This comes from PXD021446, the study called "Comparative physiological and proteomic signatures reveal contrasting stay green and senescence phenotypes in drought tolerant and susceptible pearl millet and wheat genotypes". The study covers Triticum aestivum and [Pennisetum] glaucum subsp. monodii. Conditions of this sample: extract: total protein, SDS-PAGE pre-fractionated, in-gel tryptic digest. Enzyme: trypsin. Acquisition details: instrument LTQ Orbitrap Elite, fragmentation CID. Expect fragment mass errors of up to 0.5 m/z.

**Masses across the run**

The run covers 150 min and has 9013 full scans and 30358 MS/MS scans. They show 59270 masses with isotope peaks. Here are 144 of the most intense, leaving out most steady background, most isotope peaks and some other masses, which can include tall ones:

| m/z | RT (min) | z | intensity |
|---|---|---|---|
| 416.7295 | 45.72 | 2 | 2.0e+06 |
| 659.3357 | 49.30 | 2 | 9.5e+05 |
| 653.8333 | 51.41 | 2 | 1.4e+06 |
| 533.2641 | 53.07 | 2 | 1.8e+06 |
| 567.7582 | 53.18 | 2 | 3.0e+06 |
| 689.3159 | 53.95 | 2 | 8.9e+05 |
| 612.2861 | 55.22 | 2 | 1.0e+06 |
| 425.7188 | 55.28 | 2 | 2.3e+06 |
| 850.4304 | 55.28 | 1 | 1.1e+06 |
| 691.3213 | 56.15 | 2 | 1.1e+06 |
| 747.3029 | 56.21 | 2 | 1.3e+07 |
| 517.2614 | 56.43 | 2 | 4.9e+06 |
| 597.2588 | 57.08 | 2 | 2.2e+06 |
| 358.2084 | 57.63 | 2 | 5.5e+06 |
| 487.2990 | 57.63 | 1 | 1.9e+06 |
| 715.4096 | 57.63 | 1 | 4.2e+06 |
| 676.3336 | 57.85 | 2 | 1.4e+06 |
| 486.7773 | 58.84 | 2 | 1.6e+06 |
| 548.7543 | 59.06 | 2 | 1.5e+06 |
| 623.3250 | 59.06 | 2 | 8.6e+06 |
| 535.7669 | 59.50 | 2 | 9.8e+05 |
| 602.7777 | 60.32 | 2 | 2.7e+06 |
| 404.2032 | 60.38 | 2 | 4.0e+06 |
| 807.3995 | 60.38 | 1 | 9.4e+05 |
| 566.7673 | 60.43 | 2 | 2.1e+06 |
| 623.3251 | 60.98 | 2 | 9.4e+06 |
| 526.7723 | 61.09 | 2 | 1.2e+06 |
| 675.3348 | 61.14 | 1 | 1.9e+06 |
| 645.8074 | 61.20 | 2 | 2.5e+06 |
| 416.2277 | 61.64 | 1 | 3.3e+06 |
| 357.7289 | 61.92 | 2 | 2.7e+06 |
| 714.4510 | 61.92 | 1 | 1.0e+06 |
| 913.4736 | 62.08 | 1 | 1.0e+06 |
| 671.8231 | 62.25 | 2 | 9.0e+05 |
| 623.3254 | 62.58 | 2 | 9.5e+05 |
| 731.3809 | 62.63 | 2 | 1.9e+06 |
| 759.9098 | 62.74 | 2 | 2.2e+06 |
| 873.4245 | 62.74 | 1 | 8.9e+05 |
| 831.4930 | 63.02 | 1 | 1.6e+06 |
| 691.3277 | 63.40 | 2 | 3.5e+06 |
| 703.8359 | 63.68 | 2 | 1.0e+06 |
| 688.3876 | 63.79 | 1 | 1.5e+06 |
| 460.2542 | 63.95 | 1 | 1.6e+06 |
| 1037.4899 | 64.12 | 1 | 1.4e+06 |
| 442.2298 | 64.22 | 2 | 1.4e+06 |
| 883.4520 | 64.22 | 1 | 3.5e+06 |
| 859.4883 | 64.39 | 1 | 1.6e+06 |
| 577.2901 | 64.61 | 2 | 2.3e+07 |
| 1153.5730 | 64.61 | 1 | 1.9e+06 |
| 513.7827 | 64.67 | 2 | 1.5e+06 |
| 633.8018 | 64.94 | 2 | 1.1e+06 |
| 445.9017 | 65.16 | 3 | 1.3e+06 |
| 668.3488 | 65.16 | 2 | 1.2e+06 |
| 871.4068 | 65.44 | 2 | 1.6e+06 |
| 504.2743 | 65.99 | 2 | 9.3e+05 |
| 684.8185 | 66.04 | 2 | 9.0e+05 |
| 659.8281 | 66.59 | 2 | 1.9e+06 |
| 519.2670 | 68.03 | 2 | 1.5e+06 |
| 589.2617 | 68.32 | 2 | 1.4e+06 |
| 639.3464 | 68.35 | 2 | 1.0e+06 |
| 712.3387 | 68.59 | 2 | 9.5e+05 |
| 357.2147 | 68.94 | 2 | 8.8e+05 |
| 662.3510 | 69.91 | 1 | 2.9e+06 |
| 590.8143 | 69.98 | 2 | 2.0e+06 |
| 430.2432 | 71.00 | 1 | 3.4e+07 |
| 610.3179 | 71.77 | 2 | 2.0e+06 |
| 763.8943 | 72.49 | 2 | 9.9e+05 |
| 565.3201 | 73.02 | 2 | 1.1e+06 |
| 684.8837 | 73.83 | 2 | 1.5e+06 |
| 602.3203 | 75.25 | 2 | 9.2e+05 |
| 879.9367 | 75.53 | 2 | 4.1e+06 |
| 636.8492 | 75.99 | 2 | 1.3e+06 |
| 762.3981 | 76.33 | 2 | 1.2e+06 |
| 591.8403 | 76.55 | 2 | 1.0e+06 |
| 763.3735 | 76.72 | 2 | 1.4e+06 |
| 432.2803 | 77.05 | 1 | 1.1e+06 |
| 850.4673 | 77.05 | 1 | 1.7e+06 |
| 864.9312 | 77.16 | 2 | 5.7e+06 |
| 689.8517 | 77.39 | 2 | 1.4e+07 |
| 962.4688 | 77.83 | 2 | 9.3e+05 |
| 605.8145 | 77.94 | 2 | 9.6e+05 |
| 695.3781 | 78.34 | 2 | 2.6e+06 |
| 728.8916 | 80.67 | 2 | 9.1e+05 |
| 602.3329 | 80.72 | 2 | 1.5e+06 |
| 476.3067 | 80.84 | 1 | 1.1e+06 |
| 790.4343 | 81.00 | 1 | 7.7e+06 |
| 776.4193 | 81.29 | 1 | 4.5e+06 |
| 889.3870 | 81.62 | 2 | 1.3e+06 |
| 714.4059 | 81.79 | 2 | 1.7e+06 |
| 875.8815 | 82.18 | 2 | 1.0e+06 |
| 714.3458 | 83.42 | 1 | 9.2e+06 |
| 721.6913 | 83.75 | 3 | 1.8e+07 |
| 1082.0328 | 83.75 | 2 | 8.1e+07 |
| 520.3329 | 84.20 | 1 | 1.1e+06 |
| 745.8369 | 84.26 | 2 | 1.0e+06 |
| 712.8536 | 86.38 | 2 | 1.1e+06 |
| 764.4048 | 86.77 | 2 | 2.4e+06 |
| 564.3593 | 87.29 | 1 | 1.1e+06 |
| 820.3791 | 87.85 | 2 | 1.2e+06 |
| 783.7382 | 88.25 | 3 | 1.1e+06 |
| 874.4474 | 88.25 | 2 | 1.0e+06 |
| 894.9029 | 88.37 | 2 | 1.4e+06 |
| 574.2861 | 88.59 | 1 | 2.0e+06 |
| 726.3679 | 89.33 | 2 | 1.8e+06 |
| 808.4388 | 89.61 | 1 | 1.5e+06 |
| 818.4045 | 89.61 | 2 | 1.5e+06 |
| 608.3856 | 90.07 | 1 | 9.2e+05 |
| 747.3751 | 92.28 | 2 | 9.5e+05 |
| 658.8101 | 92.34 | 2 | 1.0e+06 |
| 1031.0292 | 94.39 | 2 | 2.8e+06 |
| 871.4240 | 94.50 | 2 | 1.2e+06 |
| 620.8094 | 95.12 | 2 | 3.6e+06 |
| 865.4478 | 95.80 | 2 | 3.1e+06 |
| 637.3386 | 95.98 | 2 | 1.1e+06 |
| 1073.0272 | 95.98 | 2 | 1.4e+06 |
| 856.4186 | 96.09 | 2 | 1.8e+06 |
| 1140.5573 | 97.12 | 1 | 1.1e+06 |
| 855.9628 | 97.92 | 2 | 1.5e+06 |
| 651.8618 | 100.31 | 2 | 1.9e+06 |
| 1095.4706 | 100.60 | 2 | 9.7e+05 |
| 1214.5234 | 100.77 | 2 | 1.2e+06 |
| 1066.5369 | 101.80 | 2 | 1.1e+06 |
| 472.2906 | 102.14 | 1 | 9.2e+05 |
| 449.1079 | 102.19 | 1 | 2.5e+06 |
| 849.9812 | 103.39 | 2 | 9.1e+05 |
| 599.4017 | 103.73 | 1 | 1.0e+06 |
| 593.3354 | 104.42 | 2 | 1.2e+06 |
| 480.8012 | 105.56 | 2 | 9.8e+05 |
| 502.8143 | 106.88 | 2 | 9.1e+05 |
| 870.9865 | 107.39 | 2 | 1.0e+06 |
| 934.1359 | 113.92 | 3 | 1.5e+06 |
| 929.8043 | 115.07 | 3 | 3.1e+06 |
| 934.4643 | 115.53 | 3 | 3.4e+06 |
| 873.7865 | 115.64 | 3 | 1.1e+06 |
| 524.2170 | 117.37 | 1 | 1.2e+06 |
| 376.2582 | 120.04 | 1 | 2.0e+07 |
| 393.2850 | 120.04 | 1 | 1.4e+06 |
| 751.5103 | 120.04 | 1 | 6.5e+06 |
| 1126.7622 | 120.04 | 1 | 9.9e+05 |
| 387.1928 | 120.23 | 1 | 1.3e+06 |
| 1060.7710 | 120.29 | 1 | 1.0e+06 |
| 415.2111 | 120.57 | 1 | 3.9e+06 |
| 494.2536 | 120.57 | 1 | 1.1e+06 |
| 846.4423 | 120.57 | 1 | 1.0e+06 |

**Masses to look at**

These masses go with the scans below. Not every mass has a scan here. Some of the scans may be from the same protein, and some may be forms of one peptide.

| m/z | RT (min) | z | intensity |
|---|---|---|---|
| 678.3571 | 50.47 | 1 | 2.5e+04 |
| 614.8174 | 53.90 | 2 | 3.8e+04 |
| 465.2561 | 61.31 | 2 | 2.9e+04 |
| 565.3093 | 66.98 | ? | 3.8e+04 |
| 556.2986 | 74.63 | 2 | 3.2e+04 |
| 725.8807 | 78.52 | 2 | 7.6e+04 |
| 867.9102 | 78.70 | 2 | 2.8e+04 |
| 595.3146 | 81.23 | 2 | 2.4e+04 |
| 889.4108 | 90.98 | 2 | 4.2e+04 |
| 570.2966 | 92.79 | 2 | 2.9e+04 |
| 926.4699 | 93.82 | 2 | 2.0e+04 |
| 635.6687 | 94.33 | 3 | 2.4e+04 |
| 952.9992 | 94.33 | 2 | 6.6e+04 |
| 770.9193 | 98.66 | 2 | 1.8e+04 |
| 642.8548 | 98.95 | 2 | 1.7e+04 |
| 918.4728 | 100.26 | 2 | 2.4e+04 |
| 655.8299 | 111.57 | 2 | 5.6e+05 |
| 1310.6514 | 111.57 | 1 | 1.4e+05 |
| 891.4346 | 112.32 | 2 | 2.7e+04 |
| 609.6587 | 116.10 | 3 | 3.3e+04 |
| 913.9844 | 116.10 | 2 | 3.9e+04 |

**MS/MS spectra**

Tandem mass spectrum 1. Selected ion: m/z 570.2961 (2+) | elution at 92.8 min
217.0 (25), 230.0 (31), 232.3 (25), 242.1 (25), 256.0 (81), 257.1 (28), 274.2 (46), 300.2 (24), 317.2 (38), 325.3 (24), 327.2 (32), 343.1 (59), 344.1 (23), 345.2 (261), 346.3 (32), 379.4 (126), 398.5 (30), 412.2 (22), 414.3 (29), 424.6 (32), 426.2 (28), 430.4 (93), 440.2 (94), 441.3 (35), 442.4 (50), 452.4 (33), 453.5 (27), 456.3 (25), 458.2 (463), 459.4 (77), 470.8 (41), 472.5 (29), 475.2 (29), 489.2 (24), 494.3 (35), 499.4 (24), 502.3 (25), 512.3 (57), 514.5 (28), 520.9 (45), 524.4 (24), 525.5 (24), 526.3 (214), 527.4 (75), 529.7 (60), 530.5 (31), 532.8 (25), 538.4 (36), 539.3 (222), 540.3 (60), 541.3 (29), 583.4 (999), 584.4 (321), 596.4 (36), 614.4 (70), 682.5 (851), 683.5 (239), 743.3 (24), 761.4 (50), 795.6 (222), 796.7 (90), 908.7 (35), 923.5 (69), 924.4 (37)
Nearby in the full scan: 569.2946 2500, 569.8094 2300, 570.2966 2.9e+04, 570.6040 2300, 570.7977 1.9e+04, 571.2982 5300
Possible identities:
1) DTGAIVGFFGR | almost certain, 99%
Protein: Jacalin-related lectin 1 (JRLL1, A0A9R1KQ50, Triticum aestivum)
Annotation:
  232.3 y2
  274.2 b3
  317.2 a4
  327.2 b4-18
  345.2 b4
  379.4 y3
  440.2 b5-18
  441.3 b5-18+i
  458.2 b5
  459.4 b5+i
  526.3 y4
  527.4 y4+i
  539.3 b6-18
  540.3 b6-18+i
  583.4 y5
  584.4 y5+i
  596.4 b7-18
  614.4 b7
  682.5 y6
  683.5 y6+i
  761.4 b8
  795.6 y7
  796.7 y7+i
  923.5 y9
  924.4 y9+i

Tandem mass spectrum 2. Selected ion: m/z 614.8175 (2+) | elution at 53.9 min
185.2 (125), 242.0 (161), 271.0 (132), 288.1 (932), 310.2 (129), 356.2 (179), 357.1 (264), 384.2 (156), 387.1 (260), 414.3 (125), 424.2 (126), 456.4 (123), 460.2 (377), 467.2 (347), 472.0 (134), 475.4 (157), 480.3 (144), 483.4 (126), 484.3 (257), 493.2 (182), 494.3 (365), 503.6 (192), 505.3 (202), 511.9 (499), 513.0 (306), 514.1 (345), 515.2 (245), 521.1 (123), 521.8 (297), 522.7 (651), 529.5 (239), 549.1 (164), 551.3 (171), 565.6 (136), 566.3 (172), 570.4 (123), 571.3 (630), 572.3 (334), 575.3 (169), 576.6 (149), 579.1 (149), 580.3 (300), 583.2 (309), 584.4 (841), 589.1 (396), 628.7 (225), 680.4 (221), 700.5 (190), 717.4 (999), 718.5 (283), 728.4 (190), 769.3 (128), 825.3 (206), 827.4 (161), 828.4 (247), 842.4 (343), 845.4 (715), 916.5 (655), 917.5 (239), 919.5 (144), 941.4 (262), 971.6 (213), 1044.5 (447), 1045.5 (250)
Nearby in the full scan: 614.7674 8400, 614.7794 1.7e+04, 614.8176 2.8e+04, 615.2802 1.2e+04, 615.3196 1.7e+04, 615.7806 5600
Possible identities:
1) AIGAAQQEGDLR | almost certain, 99%
Protein: Uncharacterized protein (CAMPLR22A2D_LOCUS2175, A0A7H4LG27, Triticum aestivum)
Annotation:
  185.2 b2
  288.1 y2
  356.2 a5
  384.2 b5
  460.2 y4
  484.3 a6
  494.3 y9(2+) or b6-18
  522.7 y10(2+)
  571.3 y5-18
  589.1 y5
  717.4 y6
  718.5 y6+i
  769.3 b8
  827.4 y7-18
  828.4 y7-17
  845.4 y7
  916.5 y8
  917.5 y8+i
  941.4 b10
  1044.5 y10
  1045.5 y10+i

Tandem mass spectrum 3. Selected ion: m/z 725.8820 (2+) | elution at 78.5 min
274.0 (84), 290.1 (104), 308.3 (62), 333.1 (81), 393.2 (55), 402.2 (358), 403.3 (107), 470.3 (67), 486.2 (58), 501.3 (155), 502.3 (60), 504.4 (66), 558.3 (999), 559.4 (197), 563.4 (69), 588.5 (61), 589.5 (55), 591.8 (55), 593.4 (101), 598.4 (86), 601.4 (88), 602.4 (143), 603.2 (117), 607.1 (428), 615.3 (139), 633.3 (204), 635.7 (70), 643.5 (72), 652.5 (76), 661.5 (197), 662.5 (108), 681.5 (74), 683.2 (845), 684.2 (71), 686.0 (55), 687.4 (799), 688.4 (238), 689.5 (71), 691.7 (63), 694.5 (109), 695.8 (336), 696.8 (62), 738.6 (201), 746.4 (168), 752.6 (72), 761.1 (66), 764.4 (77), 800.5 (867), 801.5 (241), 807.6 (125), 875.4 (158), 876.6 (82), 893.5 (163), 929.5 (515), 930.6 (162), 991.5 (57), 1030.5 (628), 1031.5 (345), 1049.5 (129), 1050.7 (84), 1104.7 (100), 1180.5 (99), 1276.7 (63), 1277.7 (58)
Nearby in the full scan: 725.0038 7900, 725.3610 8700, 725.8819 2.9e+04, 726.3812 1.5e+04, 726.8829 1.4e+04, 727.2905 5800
Possible identities:
1) YGSLTELEGVQVR | almost certain, 99%
Protein: Uncharacterized protein (LOC123070402, A0A9R1JUK2, Triticum aestivum)
Annotation:
  290.1 b3-18
  308.3 b3
  393.2 a4
  402.2 y3
  501.3 y4
  502.3 y4+i
  558.3 y5
  559.4 y5+i
  563.4 y10-18(2+)
  607.1 y11-18(2+)
  633.3 b6-18
  687.4 y6
  688.4 y6+i
  746.4 b7-18
  764.4 b7
  800.5 y7
  801.5 y7+i
  875.4 b8-18
  876.6 b8-18+i
  893.5 b8
  929.5 y8
  930.6 y8+i
  1030.5 y9
  1031.5 y9+i
  1049.5 b10
  1050.7 b10+i
  1276.7 b12
  1277.7 b12+i

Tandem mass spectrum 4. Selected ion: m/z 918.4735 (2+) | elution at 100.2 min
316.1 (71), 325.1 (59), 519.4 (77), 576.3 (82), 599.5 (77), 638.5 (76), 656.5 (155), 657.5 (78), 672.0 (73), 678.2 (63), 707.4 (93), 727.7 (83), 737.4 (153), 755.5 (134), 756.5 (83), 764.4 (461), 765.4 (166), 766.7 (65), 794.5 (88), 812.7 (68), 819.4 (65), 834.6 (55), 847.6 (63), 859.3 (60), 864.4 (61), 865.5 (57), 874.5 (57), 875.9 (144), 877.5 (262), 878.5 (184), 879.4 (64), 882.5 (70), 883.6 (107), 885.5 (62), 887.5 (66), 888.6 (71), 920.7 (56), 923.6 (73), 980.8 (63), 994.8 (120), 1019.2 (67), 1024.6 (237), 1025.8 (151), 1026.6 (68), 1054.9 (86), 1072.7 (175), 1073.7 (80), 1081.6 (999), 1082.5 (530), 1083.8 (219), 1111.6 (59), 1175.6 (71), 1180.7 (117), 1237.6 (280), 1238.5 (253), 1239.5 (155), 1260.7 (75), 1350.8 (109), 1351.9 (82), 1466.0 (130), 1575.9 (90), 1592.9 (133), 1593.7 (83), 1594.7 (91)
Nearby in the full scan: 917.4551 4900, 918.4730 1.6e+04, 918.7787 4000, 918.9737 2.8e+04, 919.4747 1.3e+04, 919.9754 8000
Possible identities:
1) AVGEELGVGFLGMGFQPK | almost certain, 99%
Protein: Glutamate--cysteine ligase (LOC123180289, A0A3B5ZPD6, Triticum aestivum)
Annotation:
  519.4 y4
  576.3 y5
  599.5 b6
  638.5 b7-18
  656.5 b7
  657.5 b7+i
  707.4 y6
  737.4 b8-18
  755.5 b8
  756.5 b8+i
  764.4 y7
  765.4 y7+i
  794.5 b9-18
  812.7 b9
  877.5 y8
  878.5 y8+i
  1024.6 y9
  1025.8 y9+i
  1072.7 b11
  1073.7 b11+i
  1081.6 y10
  1082.5 y10+i
  1111.6 b12-18
  1180.7 y11
  1237.6 y12
  1238.5 y12+i
  1260.7 b13
  1350.8 y13
  1351.9 y13+i
  1575.9 b16-17
  1592.9 b16
  1593.7 b16+i

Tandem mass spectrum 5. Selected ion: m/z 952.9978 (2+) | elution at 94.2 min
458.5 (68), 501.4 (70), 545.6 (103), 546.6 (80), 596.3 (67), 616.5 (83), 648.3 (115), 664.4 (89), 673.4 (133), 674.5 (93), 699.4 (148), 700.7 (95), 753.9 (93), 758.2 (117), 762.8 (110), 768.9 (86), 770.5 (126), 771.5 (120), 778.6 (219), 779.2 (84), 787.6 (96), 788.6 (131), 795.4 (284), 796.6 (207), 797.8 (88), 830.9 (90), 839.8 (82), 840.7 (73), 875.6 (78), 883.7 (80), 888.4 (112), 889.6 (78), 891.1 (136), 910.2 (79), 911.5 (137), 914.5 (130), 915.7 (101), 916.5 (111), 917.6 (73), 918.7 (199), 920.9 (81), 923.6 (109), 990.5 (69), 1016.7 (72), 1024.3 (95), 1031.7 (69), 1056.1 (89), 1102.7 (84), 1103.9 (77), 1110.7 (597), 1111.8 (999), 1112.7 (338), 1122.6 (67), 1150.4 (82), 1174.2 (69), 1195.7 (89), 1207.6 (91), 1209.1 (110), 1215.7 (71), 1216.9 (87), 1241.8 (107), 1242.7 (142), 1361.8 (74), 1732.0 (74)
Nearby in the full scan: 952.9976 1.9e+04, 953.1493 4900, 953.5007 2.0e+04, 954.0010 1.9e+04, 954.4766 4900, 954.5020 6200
Possible identities:
1) DLYASNMPVQLQSIAVR | highly likely, 90%
Protein: Jacalin-related lectin 1 (JRLL1, A0A9R1KQ50, Triticum aestivum)
Annotation:
  458.5 y4
  664.4 b6
  673.4 y6
  795.4 b7
  914.5 y8
  1110.7 y10
  1215.7 b11-17
  1241.8 y11

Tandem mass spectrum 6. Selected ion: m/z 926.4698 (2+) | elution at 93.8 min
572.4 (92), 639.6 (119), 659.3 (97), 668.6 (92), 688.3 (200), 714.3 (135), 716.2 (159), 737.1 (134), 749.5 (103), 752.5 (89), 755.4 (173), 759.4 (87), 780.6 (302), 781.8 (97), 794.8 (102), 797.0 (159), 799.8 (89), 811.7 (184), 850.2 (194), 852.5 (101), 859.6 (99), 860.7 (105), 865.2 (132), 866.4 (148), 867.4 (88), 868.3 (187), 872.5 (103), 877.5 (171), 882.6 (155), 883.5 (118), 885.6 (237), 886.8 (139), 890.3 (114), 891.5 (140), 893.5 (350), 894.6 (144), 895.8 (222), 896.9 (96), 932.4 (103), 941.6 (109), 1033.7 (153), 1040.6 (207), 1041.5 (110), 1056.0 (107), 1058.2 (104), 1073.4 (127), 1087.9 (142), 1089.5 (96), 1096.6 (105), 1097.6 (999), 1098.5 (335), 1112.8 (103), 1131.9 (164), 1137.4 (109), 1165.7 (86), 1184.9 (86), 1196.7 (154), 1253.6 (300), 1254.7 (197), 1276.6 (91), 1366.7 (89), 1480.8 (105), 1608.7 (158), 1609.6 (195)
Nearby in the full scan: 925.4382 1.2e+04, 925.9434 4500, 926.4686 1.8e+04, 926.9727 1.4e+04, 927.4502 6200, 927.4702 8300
Against scan 4, the neutral mass is about 15.99 Da heavier. The peaks in common include that scan's b8. Shifted by that mass: that scan's b13 to 1276.6, b16 to 1608.7, y7 to 780.6, y8 to 893.5, y9 to 1040.6.
Possible identities:
1) AVGEELGVGFLGM(ox)GFQPK | almost certain, 99%
Protein: Glutamate--cysteine ligase (LOC123180289, A0A3B5ZPD6, Triticum aestivum)
Annotation:
  755.4 b8
  780.6 y7
  893.5 y8
  894.6 y8+i
  941.6 b10-18
  1040.6 y9
  1041.5 y9+i
  1097.6 y10
  1098.5 y10+i
  1196.7 y11
  1253.6 y12
  1254.7 y12+i
  1276.6 b13
  1366.7 y13
  1480.8 b15
  1608.7 b16
  1609.6 b16+i

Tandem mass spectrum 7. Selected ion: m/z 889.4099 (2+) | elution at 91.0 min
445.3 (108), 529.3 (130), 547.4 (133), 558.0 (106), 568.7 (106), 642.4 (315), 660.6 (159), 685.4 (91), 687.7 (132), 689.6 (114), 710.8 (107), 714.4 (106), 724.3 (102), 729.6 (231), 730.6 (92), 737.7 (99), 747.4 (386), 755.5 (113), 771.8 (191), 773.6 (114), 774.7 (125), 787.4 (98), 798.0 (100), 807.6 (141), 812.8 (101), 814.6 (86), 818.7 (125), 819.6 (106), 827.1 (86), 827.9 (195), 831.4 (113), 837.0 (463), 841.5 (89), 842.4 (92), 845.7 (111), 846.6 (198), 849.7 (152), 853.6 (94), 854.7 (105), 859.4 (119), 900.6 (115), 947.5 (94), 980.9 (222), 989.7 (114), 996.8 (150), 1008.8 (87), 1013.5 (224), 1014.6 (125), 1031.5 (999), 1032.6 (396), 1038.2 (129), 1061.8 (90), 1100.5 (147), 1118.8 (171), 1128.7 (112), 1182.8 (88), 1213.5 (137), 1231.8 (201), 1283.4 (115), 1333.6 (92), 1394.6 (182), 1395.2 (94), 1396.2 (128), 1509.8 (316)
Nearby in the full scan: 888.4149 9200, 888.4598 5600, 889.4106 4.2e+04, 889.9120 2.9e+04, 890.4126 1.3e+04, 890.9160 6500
Possible identities:
1) LASASDDK(carb)SISLYDYS | highly likely, 85%
2) none of these | less likely, 15%
Protein: Anaphase-promoting complex subunit 4 WD40 domain-containing protein (CFC21_052463, A0A9R1K6U7, Triticum aestivum)
Annotation:
  529.3 y4-18
  547.4 y4
  642.4 b7-18
  660.6 y5 or b7
  747.4 y6
  814.6 b8-17
  831.4 b8
  837.0 b15(2+)
  900.6 b9-18
  947.5 y8
  1031.5 b10
  1032.6 b10+i
  1118.8 y9 or b11
  1231.8 b12
  1509.8 b14

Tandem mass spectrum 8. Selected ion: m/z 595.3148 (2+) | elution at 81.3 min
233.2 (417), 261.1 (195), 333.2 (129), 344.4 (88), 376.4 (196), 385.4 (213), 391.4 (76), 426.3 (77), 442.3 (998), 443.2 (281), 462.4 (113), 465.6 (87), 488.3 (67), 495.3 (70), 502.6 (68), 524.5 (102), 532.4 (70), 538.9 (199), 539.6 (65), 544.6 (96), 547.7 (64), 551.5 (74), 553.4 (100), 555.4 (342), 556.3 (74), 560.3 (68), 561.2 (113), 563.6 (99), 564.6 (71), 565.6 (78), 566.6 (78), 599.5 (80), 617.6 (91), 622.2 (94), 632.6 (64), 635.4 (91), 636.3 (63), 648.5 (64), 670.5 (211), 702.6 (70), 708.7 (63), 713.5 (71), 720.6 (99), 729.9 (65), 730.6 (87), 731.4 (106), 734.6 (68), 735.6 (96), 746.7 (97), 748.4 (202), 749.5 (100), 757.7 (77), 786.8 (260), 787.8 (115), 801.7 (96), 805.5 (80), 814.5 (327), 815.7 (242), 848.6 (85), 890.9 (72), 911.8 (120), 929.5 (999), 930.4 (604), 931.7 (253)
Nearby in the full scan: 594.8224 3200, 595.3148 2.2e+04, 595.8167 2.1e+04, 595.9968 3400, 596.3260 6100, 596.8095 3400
Possible identities:
1) LFDGSDIGPIR | almost certain, 99%
Protein: Membrane-anchored ubiquitin-fold protein (LOC123045321, W5B7G0, Triticum aestivum)
Annotation:
  233.2 a2
  261.1 b2
  376.4 b3
  385.4 y3
  442.3 y4
  443.2 y4+i
  538.9 y10(2+)
  555.4 y5
  556.3 y5+i
  635.4 b6
  670.5 y6
  748.4 b7
  749.5 b7+i
  805.5 b8
  814.5 y8
  929.5 y9
  930.4 y9+i

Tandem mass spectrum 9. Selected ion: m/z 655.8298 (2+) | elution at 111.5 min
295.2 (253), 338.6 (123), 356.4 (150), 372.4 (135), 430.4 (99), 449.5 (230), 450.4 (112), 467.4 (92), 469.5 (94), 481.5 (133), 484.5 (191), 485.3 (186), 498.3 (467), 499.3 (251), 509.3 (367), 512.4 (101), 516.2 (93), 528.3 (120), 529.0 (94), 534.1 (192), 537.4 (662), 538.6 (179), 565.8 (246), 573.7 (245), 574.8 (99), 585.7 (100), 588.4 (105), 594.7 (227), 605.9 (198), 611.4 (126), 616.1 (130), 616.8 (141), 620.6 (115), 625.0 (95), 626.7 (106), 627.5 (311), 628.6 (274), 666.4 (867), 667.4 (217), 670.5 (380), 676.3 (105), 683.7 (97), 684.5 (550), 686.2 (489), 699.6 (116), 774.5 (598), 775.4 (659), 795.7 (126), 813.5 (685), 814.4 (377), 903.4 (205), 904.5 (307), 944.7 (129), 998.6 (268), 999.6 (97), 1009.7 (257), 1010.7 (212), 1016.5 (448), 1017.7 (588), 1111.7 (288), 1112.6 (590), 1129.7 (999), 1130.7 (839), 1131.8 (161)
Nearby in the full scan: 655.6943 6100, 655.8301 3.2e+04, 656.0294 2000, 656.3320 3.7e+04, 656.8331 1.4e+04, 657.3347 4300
Possible identities:
1) SVDPVFEELLY | almost certain, 99%
Protein: Glutamate--cysteine ligase (LOC123180289, A0A3B5ZPD6, Triticum aestivum)
Annotation:
  295.2 y2
  498.3 b5
  537.4 y4
  666.4 y5
  667.4 y5+i
  774.5 b7
  813.5 y6
  814.4 y6+i
  903.4 b8
  998.6 b9-18
  999.6 b9-18+i
  1016.5 b9
  1111.7 b10-18
  1129.7 b10
  1130.7 b10+i

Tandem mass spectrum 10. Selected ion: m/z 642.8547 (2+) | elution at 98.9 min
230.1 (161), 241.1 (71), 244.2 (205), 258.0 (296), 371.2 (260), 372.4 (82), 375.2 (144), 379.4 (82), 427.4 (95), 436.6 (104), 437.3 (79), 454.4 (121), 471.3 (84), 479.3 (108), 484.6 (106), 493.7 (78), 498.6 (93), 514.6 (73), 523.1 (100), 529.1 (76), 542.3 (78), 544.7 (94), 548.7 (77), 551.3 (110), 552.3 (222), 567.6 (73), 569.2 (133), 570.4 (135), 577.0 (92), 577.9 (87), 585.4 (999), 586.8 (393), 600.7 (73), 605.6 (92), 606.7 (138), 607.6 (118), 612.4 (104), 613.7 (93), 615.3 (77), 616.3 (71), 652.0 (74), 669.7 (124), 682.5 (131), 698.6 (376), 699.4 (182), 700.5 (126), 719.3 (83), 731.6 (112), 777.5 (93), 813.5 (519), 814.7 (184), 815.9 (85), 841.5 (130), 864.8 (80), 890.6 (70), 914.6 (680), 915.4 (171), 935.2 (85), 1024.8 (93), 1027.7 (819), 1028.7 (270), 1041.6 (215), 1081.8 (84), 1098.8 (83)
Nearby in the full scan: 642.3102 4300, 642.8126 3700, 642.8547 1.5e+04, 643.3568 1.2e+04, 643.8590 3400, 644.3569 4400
Possible identities:
1) WALTDIPIMPK | almost certain, 99%
Protein: Glutamate--cysteine ligase (LOC123180289, A0A3B5ZPD6, Triticum aestivum)
Annotation:
  230.1 a2
  241.1 b2-17
  244.2 y2
  371.2 b3
  375.2 y3
  454.4 b4-18
  471.3 y4-17
  514.6 y9(2+)
  569.2 b5-18
  585.4 y5
  682.5 b6-18
  698.6 y6
  699.4 y6+i
  813.5 y7
  814.7 y7+i
  914.6 y8
  915.4 y8+i
  1027.7 y9
  1028.7 y9+i
  1041.6 b9
  1098.8 y10

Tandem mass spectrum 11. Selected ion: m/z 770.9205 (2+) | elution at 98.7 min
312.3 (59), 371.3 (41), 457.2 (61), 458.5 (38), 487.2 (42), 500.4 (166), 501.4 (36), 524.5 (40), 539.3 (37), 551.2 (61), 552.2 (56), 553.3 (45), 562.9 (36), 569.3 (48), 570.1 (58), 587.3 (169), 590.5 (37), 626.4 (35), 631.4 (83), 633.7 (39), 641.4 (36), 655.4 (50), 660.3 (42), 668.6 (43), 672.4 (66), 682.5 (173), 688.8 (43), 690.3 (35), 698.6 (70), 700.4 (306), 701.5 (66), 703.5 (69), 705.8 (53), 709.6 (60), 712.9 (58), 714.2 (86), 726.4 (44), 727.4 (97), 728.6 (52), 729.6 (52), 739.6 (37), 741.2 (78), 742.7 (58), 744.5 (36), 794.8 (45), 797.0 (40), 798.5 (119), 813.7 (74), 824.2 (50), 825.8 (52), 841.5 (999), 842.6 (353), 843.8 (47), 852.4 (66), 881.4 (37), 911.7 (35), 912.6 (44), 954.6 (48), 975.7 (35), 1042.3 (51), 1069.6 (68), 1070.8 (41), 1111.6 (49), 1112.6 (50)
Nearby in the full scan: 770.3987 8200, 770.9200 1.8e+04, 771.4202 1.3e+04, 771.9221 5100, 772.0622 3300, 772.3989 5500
Relative to scan 10, the neutral mass is about 256.13 Da heavier. The peaks in common include scan 10's b3. Moved by the same mass: scan 10's y2 to 500.4 (y4 here), y3 to 631.4 (y5 here), y5 to 841.5 (y7 here), y6 to 954.6 (y8 here), y7 to 1069.6 (y9 here).
Possible identities:
1) WALTDIPIMPK(carb)GR | more likely than not, 75%
2) none of these | less likely, 25%
Protein: Glutamate--cysteine ligase (LOC123180289, A0A3B5ZPD6, Triticum aestivum), if the peptide is right
Annotation:
  371.3 b3
  500.4 y4
  501.4 y4+i
  569.3 b5-18
  587.3 b5
  631.4 y5
  672.4 a6
  682.5 b6-18
  700.4 b6
  701.5 b6+i
  727.4 y6-17
  744.5 y6
  841.5 y7
  842.6 y7+i
  954.6 y8
  1069.6 y9

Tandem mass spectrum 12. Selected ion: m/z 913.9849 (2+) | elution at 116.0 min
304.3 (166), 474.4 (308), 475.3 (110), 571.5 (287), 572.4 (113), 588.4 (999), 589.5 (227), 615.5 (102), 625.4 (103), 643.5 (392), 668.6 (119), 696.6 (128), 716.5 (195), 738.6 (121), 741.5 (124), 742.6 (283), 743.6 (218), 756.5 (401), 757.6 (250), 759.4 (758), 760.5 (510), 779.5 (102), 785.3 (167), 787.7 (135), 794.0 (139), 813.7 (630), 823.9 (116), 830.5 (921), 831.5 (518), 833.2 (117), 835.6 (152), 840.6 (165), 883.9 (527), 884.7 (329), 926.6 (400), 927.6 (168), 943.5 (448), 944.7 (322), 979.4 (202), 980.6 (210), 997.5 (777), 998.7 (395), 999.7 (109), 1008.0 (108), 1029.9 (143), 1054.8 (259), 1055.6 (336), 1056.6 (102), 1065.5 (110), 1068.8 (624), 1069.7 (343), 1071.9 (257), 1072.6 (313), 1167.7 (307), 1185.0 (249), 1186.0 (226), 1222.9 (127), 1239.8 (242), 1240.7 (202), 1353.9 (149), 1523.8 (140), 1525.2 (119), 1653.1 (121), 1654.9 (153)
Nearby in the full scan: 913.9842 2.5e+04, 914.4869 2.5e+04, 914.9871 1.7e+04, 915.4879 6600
Possible identities:
1) DLAEDVLQLAK(carb)NGLER | highly likely, 90%
Protein: Glutamate--cysteine ligase (LOC123180289, A0A3B5ZPD6, Triticum aestivum)
Annotation:
  304.3 y2
  474.4 y4
  475.3 y4+i
  571.5 y5-17
  572.4 y5-17+i
  588.4 y5
  589.5 y5+i
  615.5 a6
  625.4 b6-18
  643.5 b6
  738.6 b7-18
  741.5 y6-18
  742.6 y6-17
  756.5 b7
  757.6 b7+i
  759.4 y6
  830.5 y7
  831.5 y7+i
  943.5 y8
  944.7 y8+i
  980.6 b9-17
  997.5 b9
  998.7 b9+i
  1054.8 y9-17
  1068.8 b10
  1069.7 b10+i
  1071.9 y9
  1185.0 y10
  1186.0 y10+i
  1239.8 b11
  1240.7 b11+i
  1353.9 b12
  1523.8 b14
  1653.1 b15

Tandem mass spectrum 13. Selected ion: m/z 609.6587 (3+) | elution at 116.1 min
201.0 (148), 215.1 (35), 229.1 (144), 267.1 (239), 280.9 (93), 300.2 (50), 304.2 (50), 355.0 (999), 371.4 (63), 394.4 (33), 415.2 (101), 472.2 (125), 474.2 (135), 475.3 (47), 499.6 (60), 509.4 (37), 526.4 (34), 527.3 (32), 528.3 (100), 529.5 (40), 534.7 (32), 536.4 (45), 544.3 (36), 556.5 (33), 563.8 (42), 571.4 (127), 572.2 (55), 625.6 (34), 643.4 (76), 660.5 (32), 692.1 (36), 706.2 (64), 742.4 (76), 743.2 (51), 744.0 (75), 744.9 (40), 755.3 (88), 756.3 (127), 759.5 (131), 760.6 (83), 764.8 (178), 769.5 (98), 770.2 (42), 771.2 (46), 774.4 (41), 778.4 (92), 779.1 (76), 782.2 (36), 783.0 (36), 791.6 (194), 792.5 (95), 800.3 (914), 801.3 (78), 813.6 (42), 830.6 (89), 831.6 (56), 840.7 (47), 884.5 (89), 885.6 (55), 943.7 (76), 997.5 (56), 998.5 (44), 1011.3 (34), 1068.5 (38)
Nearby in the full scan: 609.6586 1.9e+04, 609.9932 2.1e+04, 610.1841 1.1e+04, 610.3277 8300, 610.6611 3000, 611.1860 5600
The same neutral mass as scan 12, in a different charge state and at about the same time. The peaks in common include scan 12's b6, b9, b10, y2, y4, y6, y7 and y8.
Possible identities:
1) DLAEDVLQLAK(carb)NGLER | highly likely, 90%
Protein: Glutamate--cysteine ligase (LOC123180289, A0A3B5ZPD6, Triticum aestivum)
Annotation:
  229.1 b2
  300.2 b3
  304.2 y2
  472.2 y8(2+)
  474.2 y4
  475.3 y4+i
  536.4 y9(2+)
  544.3 b5
  571.4 y5-17 or y15(3+)
  643.4 b6
  706.2 b13(2+)
  756.3 b7 or y13-17(2+)
  759.5 y6
  760.6 y6+i
  764.8 y13(2+)
  800.3 y14(2+)
  830.6 y7
  831.6 y7+i
  884.5 b8
  885.6 b8+i
  943.7 y8
  997.5 b9
  998.5 b9+i
  1068.5 b10

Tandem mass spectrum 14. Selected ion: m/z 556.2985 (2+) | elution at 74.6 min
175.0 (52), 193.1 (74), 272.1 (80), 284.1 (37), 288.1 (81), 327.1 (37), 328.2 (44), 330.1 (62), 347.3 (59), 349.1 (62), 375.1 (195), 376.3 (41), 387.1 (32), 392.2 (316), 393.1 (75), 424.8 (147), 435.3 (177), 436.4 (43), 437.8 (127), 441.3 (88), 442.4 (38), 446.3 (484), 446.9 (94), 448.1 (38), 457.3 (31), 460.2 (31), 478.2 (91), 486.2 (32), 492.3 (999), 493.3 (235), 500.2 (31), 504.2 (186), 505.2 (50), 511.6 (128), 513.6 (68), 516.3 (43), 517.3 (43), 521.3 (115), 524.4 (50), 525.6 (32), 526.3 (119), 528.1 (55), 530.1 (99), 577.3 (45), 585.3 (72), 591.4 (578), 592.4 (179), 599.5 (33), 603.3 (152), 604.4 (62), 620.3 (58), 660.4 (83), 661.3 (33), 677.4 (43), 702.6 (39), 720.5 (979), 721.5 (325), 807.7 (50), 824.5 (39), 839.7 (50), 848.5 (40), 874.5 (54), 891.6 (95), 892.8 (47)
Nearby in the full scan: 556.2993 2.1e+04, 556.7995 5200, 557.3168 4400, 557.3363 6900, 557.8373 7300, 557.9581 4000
Possible identities:
1) GYK(carb)EVGFLR | highly likely, 90%
Protein: Glutamate--cysteine ligase (LOC123180289, A0A3B5ZPD6, Triticum aestivum)
Annotation:
  175.0 y1
  193.1 a2
  375.1 b3-17
  376.3 b3-17+i
  392.2 b3
  393.1 b3+i
  435.3 y3
  436.4 y3+i
  446.3 y7(2+)
  492.3 y4
  493.3 y4+i
  504.2 b4-17
  505.2 b4-17+i
  521.3 b4
  591.4 y5
  592.4 y5+i
  603.3 b5-17
  604.4 b5-17+i
  620.3 b5
  660.4 b6-17
  661.3 b6-17+i
  677.4 b6
  720.5 y6
  721.5 y6+i
  824.5 b7
  874.5 y7-17
  891.6 y7

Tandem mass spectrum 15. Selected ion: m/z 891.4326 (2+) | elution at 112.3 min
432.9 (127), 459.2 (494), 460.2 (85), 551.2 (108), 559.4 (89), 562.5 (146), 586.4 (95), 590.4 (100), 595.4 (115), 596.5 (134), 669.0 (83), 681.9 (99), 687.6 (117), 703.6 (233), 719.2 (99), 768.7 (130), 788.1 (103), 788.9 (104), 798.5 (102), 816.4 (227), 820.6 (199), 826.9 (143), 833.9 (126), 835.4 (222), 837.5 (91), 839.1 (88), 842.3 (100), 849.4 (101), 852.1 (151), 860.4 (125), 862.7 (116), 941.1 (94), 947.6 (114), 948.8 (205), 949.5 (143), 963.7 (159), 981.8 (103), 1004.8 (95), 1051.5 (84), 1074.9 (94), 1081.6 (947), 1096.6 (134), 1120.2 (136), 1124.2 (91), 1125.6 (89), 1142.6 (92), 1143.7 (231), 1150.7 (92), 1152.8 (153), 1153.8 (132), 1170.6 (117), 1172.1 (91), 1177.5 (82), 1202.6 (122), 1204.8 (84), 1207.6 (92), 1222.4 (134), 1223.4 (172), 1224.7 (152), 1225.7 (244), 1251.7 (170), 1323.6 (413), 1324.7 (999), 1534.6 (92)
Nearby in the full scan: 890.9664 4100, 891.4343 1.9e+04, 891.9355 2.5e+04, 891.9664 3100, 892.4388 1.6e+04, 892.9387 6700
Possible identities:
1) SSADGLVGFGAYVVPLDD | more likely than not, 80%
2) none of these | less likely, 20%
Protein: Jacalin-related lectin 1 (JRLL1, A0A9R1KQ50, Triticum aestivum), if the peptide is right
Annotation:
  459.2 y4
  460.2 y4+i
  687.6 b8
  816.4 b9-18
  820.6 y7
  948.8 y9
  1125.6 b12
  1152.8 y11
  1153.8 y11+i
  1224.7 b13
  1251.7 y12
  1323.6 b14

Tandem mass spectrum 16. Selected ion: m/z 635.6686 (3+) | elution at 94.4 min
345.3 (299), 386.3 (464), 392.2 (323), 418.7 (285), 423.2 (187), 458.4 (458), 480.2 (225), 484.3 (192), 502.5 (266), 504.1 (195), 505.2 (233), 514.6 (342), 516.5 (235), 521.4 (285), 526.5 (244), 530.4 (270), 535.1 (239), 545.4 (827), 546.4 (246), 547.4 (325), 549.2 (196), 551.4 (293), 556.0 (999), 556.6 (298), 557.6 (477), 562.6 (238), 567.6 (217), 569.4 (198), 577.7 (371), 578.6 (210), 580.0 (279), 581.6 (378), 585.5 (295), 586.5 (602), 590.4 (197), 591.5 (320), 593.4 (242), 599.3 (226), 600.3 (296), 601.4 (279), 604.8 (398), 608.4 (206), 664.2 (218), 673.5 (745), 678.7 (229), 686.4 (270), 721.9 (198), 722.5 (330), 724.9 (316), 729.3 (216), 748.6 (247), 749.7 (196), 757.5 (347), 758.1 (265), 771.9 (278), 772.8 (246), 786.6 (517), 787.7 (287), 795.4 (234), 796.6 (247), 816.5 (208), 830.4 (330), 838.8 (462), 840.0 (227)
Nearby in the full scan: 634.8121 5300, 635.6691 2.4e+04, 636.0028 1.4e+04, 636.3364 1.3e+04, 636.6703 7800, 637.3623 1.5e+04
The same neutral mass as scan 5, at another charge and at about the same time. Shared peaks include scan 5's b7, y4 and y6.
Possible identities:
1) DLYASNMPVQLQSIAVR | almost certain, 99%
Protein: Jacalin-related lectin 1 (JRLL1, A0A9R1KQ50, Triticum aestivum)
Annotation:
  345.3 y3
  392.2 b3
  458.4 y4
  545.4 y5
  546.4 y5+i
  556.0 y10(2+)
  673.5 y6
  678.7 y12(2+)
  721.9 y13(2+)
  757.5 y14(2+)
  786.6 y7
  787.7 y7+i
  795.4 b7
  816.5 b15(2+)
  838.8 y15(2+)

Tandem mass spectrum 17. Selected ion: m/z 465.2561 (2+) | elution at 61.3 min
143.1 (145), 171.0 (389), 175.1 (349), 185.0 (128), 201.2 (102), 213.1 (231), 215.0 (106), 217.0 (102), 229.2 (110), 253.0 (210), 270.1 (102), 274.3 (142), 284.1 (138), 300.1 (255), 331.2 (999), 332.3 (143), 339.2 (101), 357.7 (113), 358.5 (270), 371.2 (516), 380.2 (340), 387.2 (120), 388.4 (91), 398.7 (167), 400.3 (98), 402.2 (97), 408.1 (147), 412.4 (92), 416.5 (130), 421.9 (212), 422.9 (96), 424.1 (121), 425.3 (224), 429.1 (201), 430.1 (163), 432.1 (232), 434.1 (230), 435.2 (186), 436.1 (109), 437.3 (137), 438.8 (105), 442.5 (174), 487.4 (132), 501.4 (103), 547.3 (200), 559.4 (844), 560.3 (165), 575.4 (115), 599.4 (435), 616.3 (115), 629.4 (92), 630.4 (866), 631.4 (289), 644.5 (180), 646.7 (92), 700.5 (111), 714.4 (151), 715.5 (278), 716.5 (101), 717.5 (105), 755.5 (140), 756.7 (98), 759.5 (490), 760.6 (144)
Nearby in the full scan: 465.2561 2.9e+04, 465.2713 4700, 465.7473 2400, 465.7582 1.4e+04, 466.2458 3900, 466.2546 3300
Possible identities:
1) GLEAVEGVR | almost certain, 98%
Protein: Short-chain dehydrogenase/reductase (CAMPLR22A2D_LOCUS3706, A0A7H4LKF4, Triticum aestivum)
Annotation:
  143.1 a2
  171.0 b2
  175.1 y1
  274.3 y2
  300.1 b3
  331.2 y3
  371.2 b4
  380.2 y7(2+)
  559.4 y5
  560.3 y5+i
  599.4 b6
  630.4 y6
  631.4 y6+i
  755.5 b8
  759.5 y7
  760.6 y7+i

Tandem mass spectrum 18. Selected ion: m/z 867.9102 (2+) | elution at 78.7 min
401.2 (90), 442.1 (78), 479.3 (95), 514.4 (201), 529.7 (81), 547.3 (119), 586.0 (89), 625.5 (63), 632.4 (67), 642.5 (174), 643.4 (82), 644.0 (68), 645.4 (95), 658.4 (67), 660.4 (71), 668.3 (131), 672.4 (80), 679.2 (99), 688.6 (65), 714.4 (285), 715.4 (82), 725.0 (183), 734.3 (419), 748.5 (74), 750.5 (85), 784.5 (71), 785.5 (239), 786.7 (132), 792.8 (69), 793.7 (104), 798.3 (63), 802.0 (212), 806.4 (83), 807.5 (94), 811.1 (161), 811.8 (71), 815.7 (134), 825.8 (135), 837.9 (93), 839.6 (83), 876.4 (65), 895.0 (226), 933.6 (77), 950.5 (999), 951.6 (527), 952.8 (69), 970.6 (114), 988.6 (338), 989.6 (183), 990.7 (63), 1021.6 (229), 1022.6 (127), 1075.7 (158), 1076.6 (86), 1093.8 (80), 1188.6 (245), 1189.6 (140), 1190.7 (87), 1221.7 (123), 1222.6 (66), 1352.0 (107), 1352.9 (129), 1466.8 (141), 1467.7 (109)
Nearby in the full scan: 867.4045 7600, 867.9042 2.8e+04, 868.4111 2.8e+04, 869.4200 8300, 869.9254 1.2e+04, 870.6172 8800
Relative to scan 7, the neutral mass is about 43.00 Da lighter. The peaks in common include that scan's y4. Shifted by that mass, divided by the ion's charge: scan 7's b10 to 988.6, b12 to 1188.6, b14 to 1466.8, b15(2+) to 815.7.
Possible identities:
1) LASASDDKSISLYDYS | almost certain, 99%
Protein: Anaphase-promoting complex subunit 4 WD40 domain-containing protein (CFC21_052463, A0A9R1K6U7, Triticum aestivum)
Annotation:
  547.3 y4
  632.4 a7
  642.5 b7-18 or y5-18
  734.3 b14(2+)
  815.7 b15(2+)
  970.6 b10-18
  988.6 b10
  989.6 b10+i
  1075.7 y9 or b11
  1188.6 b12
  1189.6 b12+i
  1466.8 b14
  1467.7 b14+i

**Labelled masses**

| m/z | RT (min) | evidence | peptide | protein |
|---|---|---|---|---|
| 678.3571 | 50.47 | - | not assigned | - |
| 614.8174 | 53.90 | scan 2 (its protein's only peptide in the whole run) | AIGAAQQEGDLR | Uncharacterized protein (A0A7H4LG27) (rests on one peptide) |
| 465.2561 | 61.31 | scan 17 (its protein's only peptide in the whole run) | GLEAVEGVR | Short-chain dehydrogenase/reductase (A0A7H4LKF4) (rests on one peptide) |
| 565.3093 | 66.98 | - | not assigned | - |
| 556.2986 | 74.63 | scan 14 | GYK(carb)EVGFLR | Glutamate--cysteine ligase (A0A3B5ZPD6) |
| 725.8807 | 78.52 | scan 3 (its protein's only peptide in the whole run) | YGSLTELEGVQVR | Uncharacterized protein (A0A9R1JUK2) (rests on one peptide) |
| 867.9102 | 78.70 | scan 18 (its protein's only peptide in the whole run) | LASASDDKSISLYDYS | Anaphase-promoting complex subunit 4 WD40 domain-containing protein (A0A9R1K6U7) (rests on one peptide) |
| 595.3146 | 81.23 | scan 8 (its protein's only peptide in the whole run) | LFDGSDIGPIR | Membrane-anchored ubiquitin-fold protein (W5B7G0) (rests on one peptide) |
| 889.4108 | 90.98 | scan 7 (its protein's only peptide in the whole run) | LASASDDK(carb)SISLYDYS | Anaphase-promoting complex subunit 4 WD40 domain-containing protein (A0A9R1K6U7) (rests on one peptide) |
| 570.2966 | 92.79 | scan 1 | DTGAIVGFFGR | JRLL1 |
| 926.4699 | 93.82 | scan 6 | AVGEELGVGFLGM(ox)GFQPK | Glutamate--cysteine ligase (A0A3B5ZPD6) |
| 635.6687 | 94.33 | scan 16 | DLYASNMPVQLQSIAVR | JRLL1 |
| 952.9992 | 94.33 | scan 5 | DLYASNMPVQLQSIAVR | JRLL1 |
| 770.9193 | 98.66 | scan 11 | WALTDIPIMPK(carb)GR (uncertain) | Glutamate--cysteine ligase (A0A3B5ZPD6), if the peptide is right |
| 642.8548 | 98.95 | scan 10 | WALTDIPIMPK | Glutamate--cysteine ligase (A0A3B5ZPD6) |
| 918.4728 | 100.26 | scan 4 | AVGEELGVGFLGMGFQPK | Glutamate--cysteine ligase (A0A3B5ZPD6) |
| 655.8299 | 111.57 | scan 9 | SVDPVFEELLY | Glutamate--cysteine ligase (A0A3B5ZPD6) |
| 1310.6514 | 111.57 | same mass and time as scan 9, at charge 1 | SVDPVFEELLY | Glutamate--cysteine ligase (A0A3B5ZPD6) |
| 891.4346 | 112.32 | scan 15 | SSADGLVGFGAYVVPLDD (uncertain) | JRLL1, if the peptide is right |
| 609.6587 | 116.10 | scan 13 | DLAEDVLQLAK(carb)NGLER | Glutamate--cysteine ligase (A0A3B5ZPD6) |
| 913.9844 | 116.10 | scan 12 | DLAEDVLQLAK(carb)NGLER | Glutamate--cysteine ligase (A0A3B5ZPD6) |

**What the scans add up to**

- Scans 1, 5 and 16: 2 peptides of Jacalin-related lectin 1 (JRLL1, A0A9R1KQ50, Triticum aestivum). These scans cover residues 168-184 and 273-283 of its 301 residues. Scan 15 may belong here too.
- Scans 4, 6, 9, 10, 12, 13 and 14: 5 peptides of Glutamate--cysteine ligase (LOC123180289, A0A3B5ZPD6, Triticum aestivum). These scans cover residues 173-201, 435-450, 452-460 and 487-497 of its 497 residues. Scan 11 may belong here too.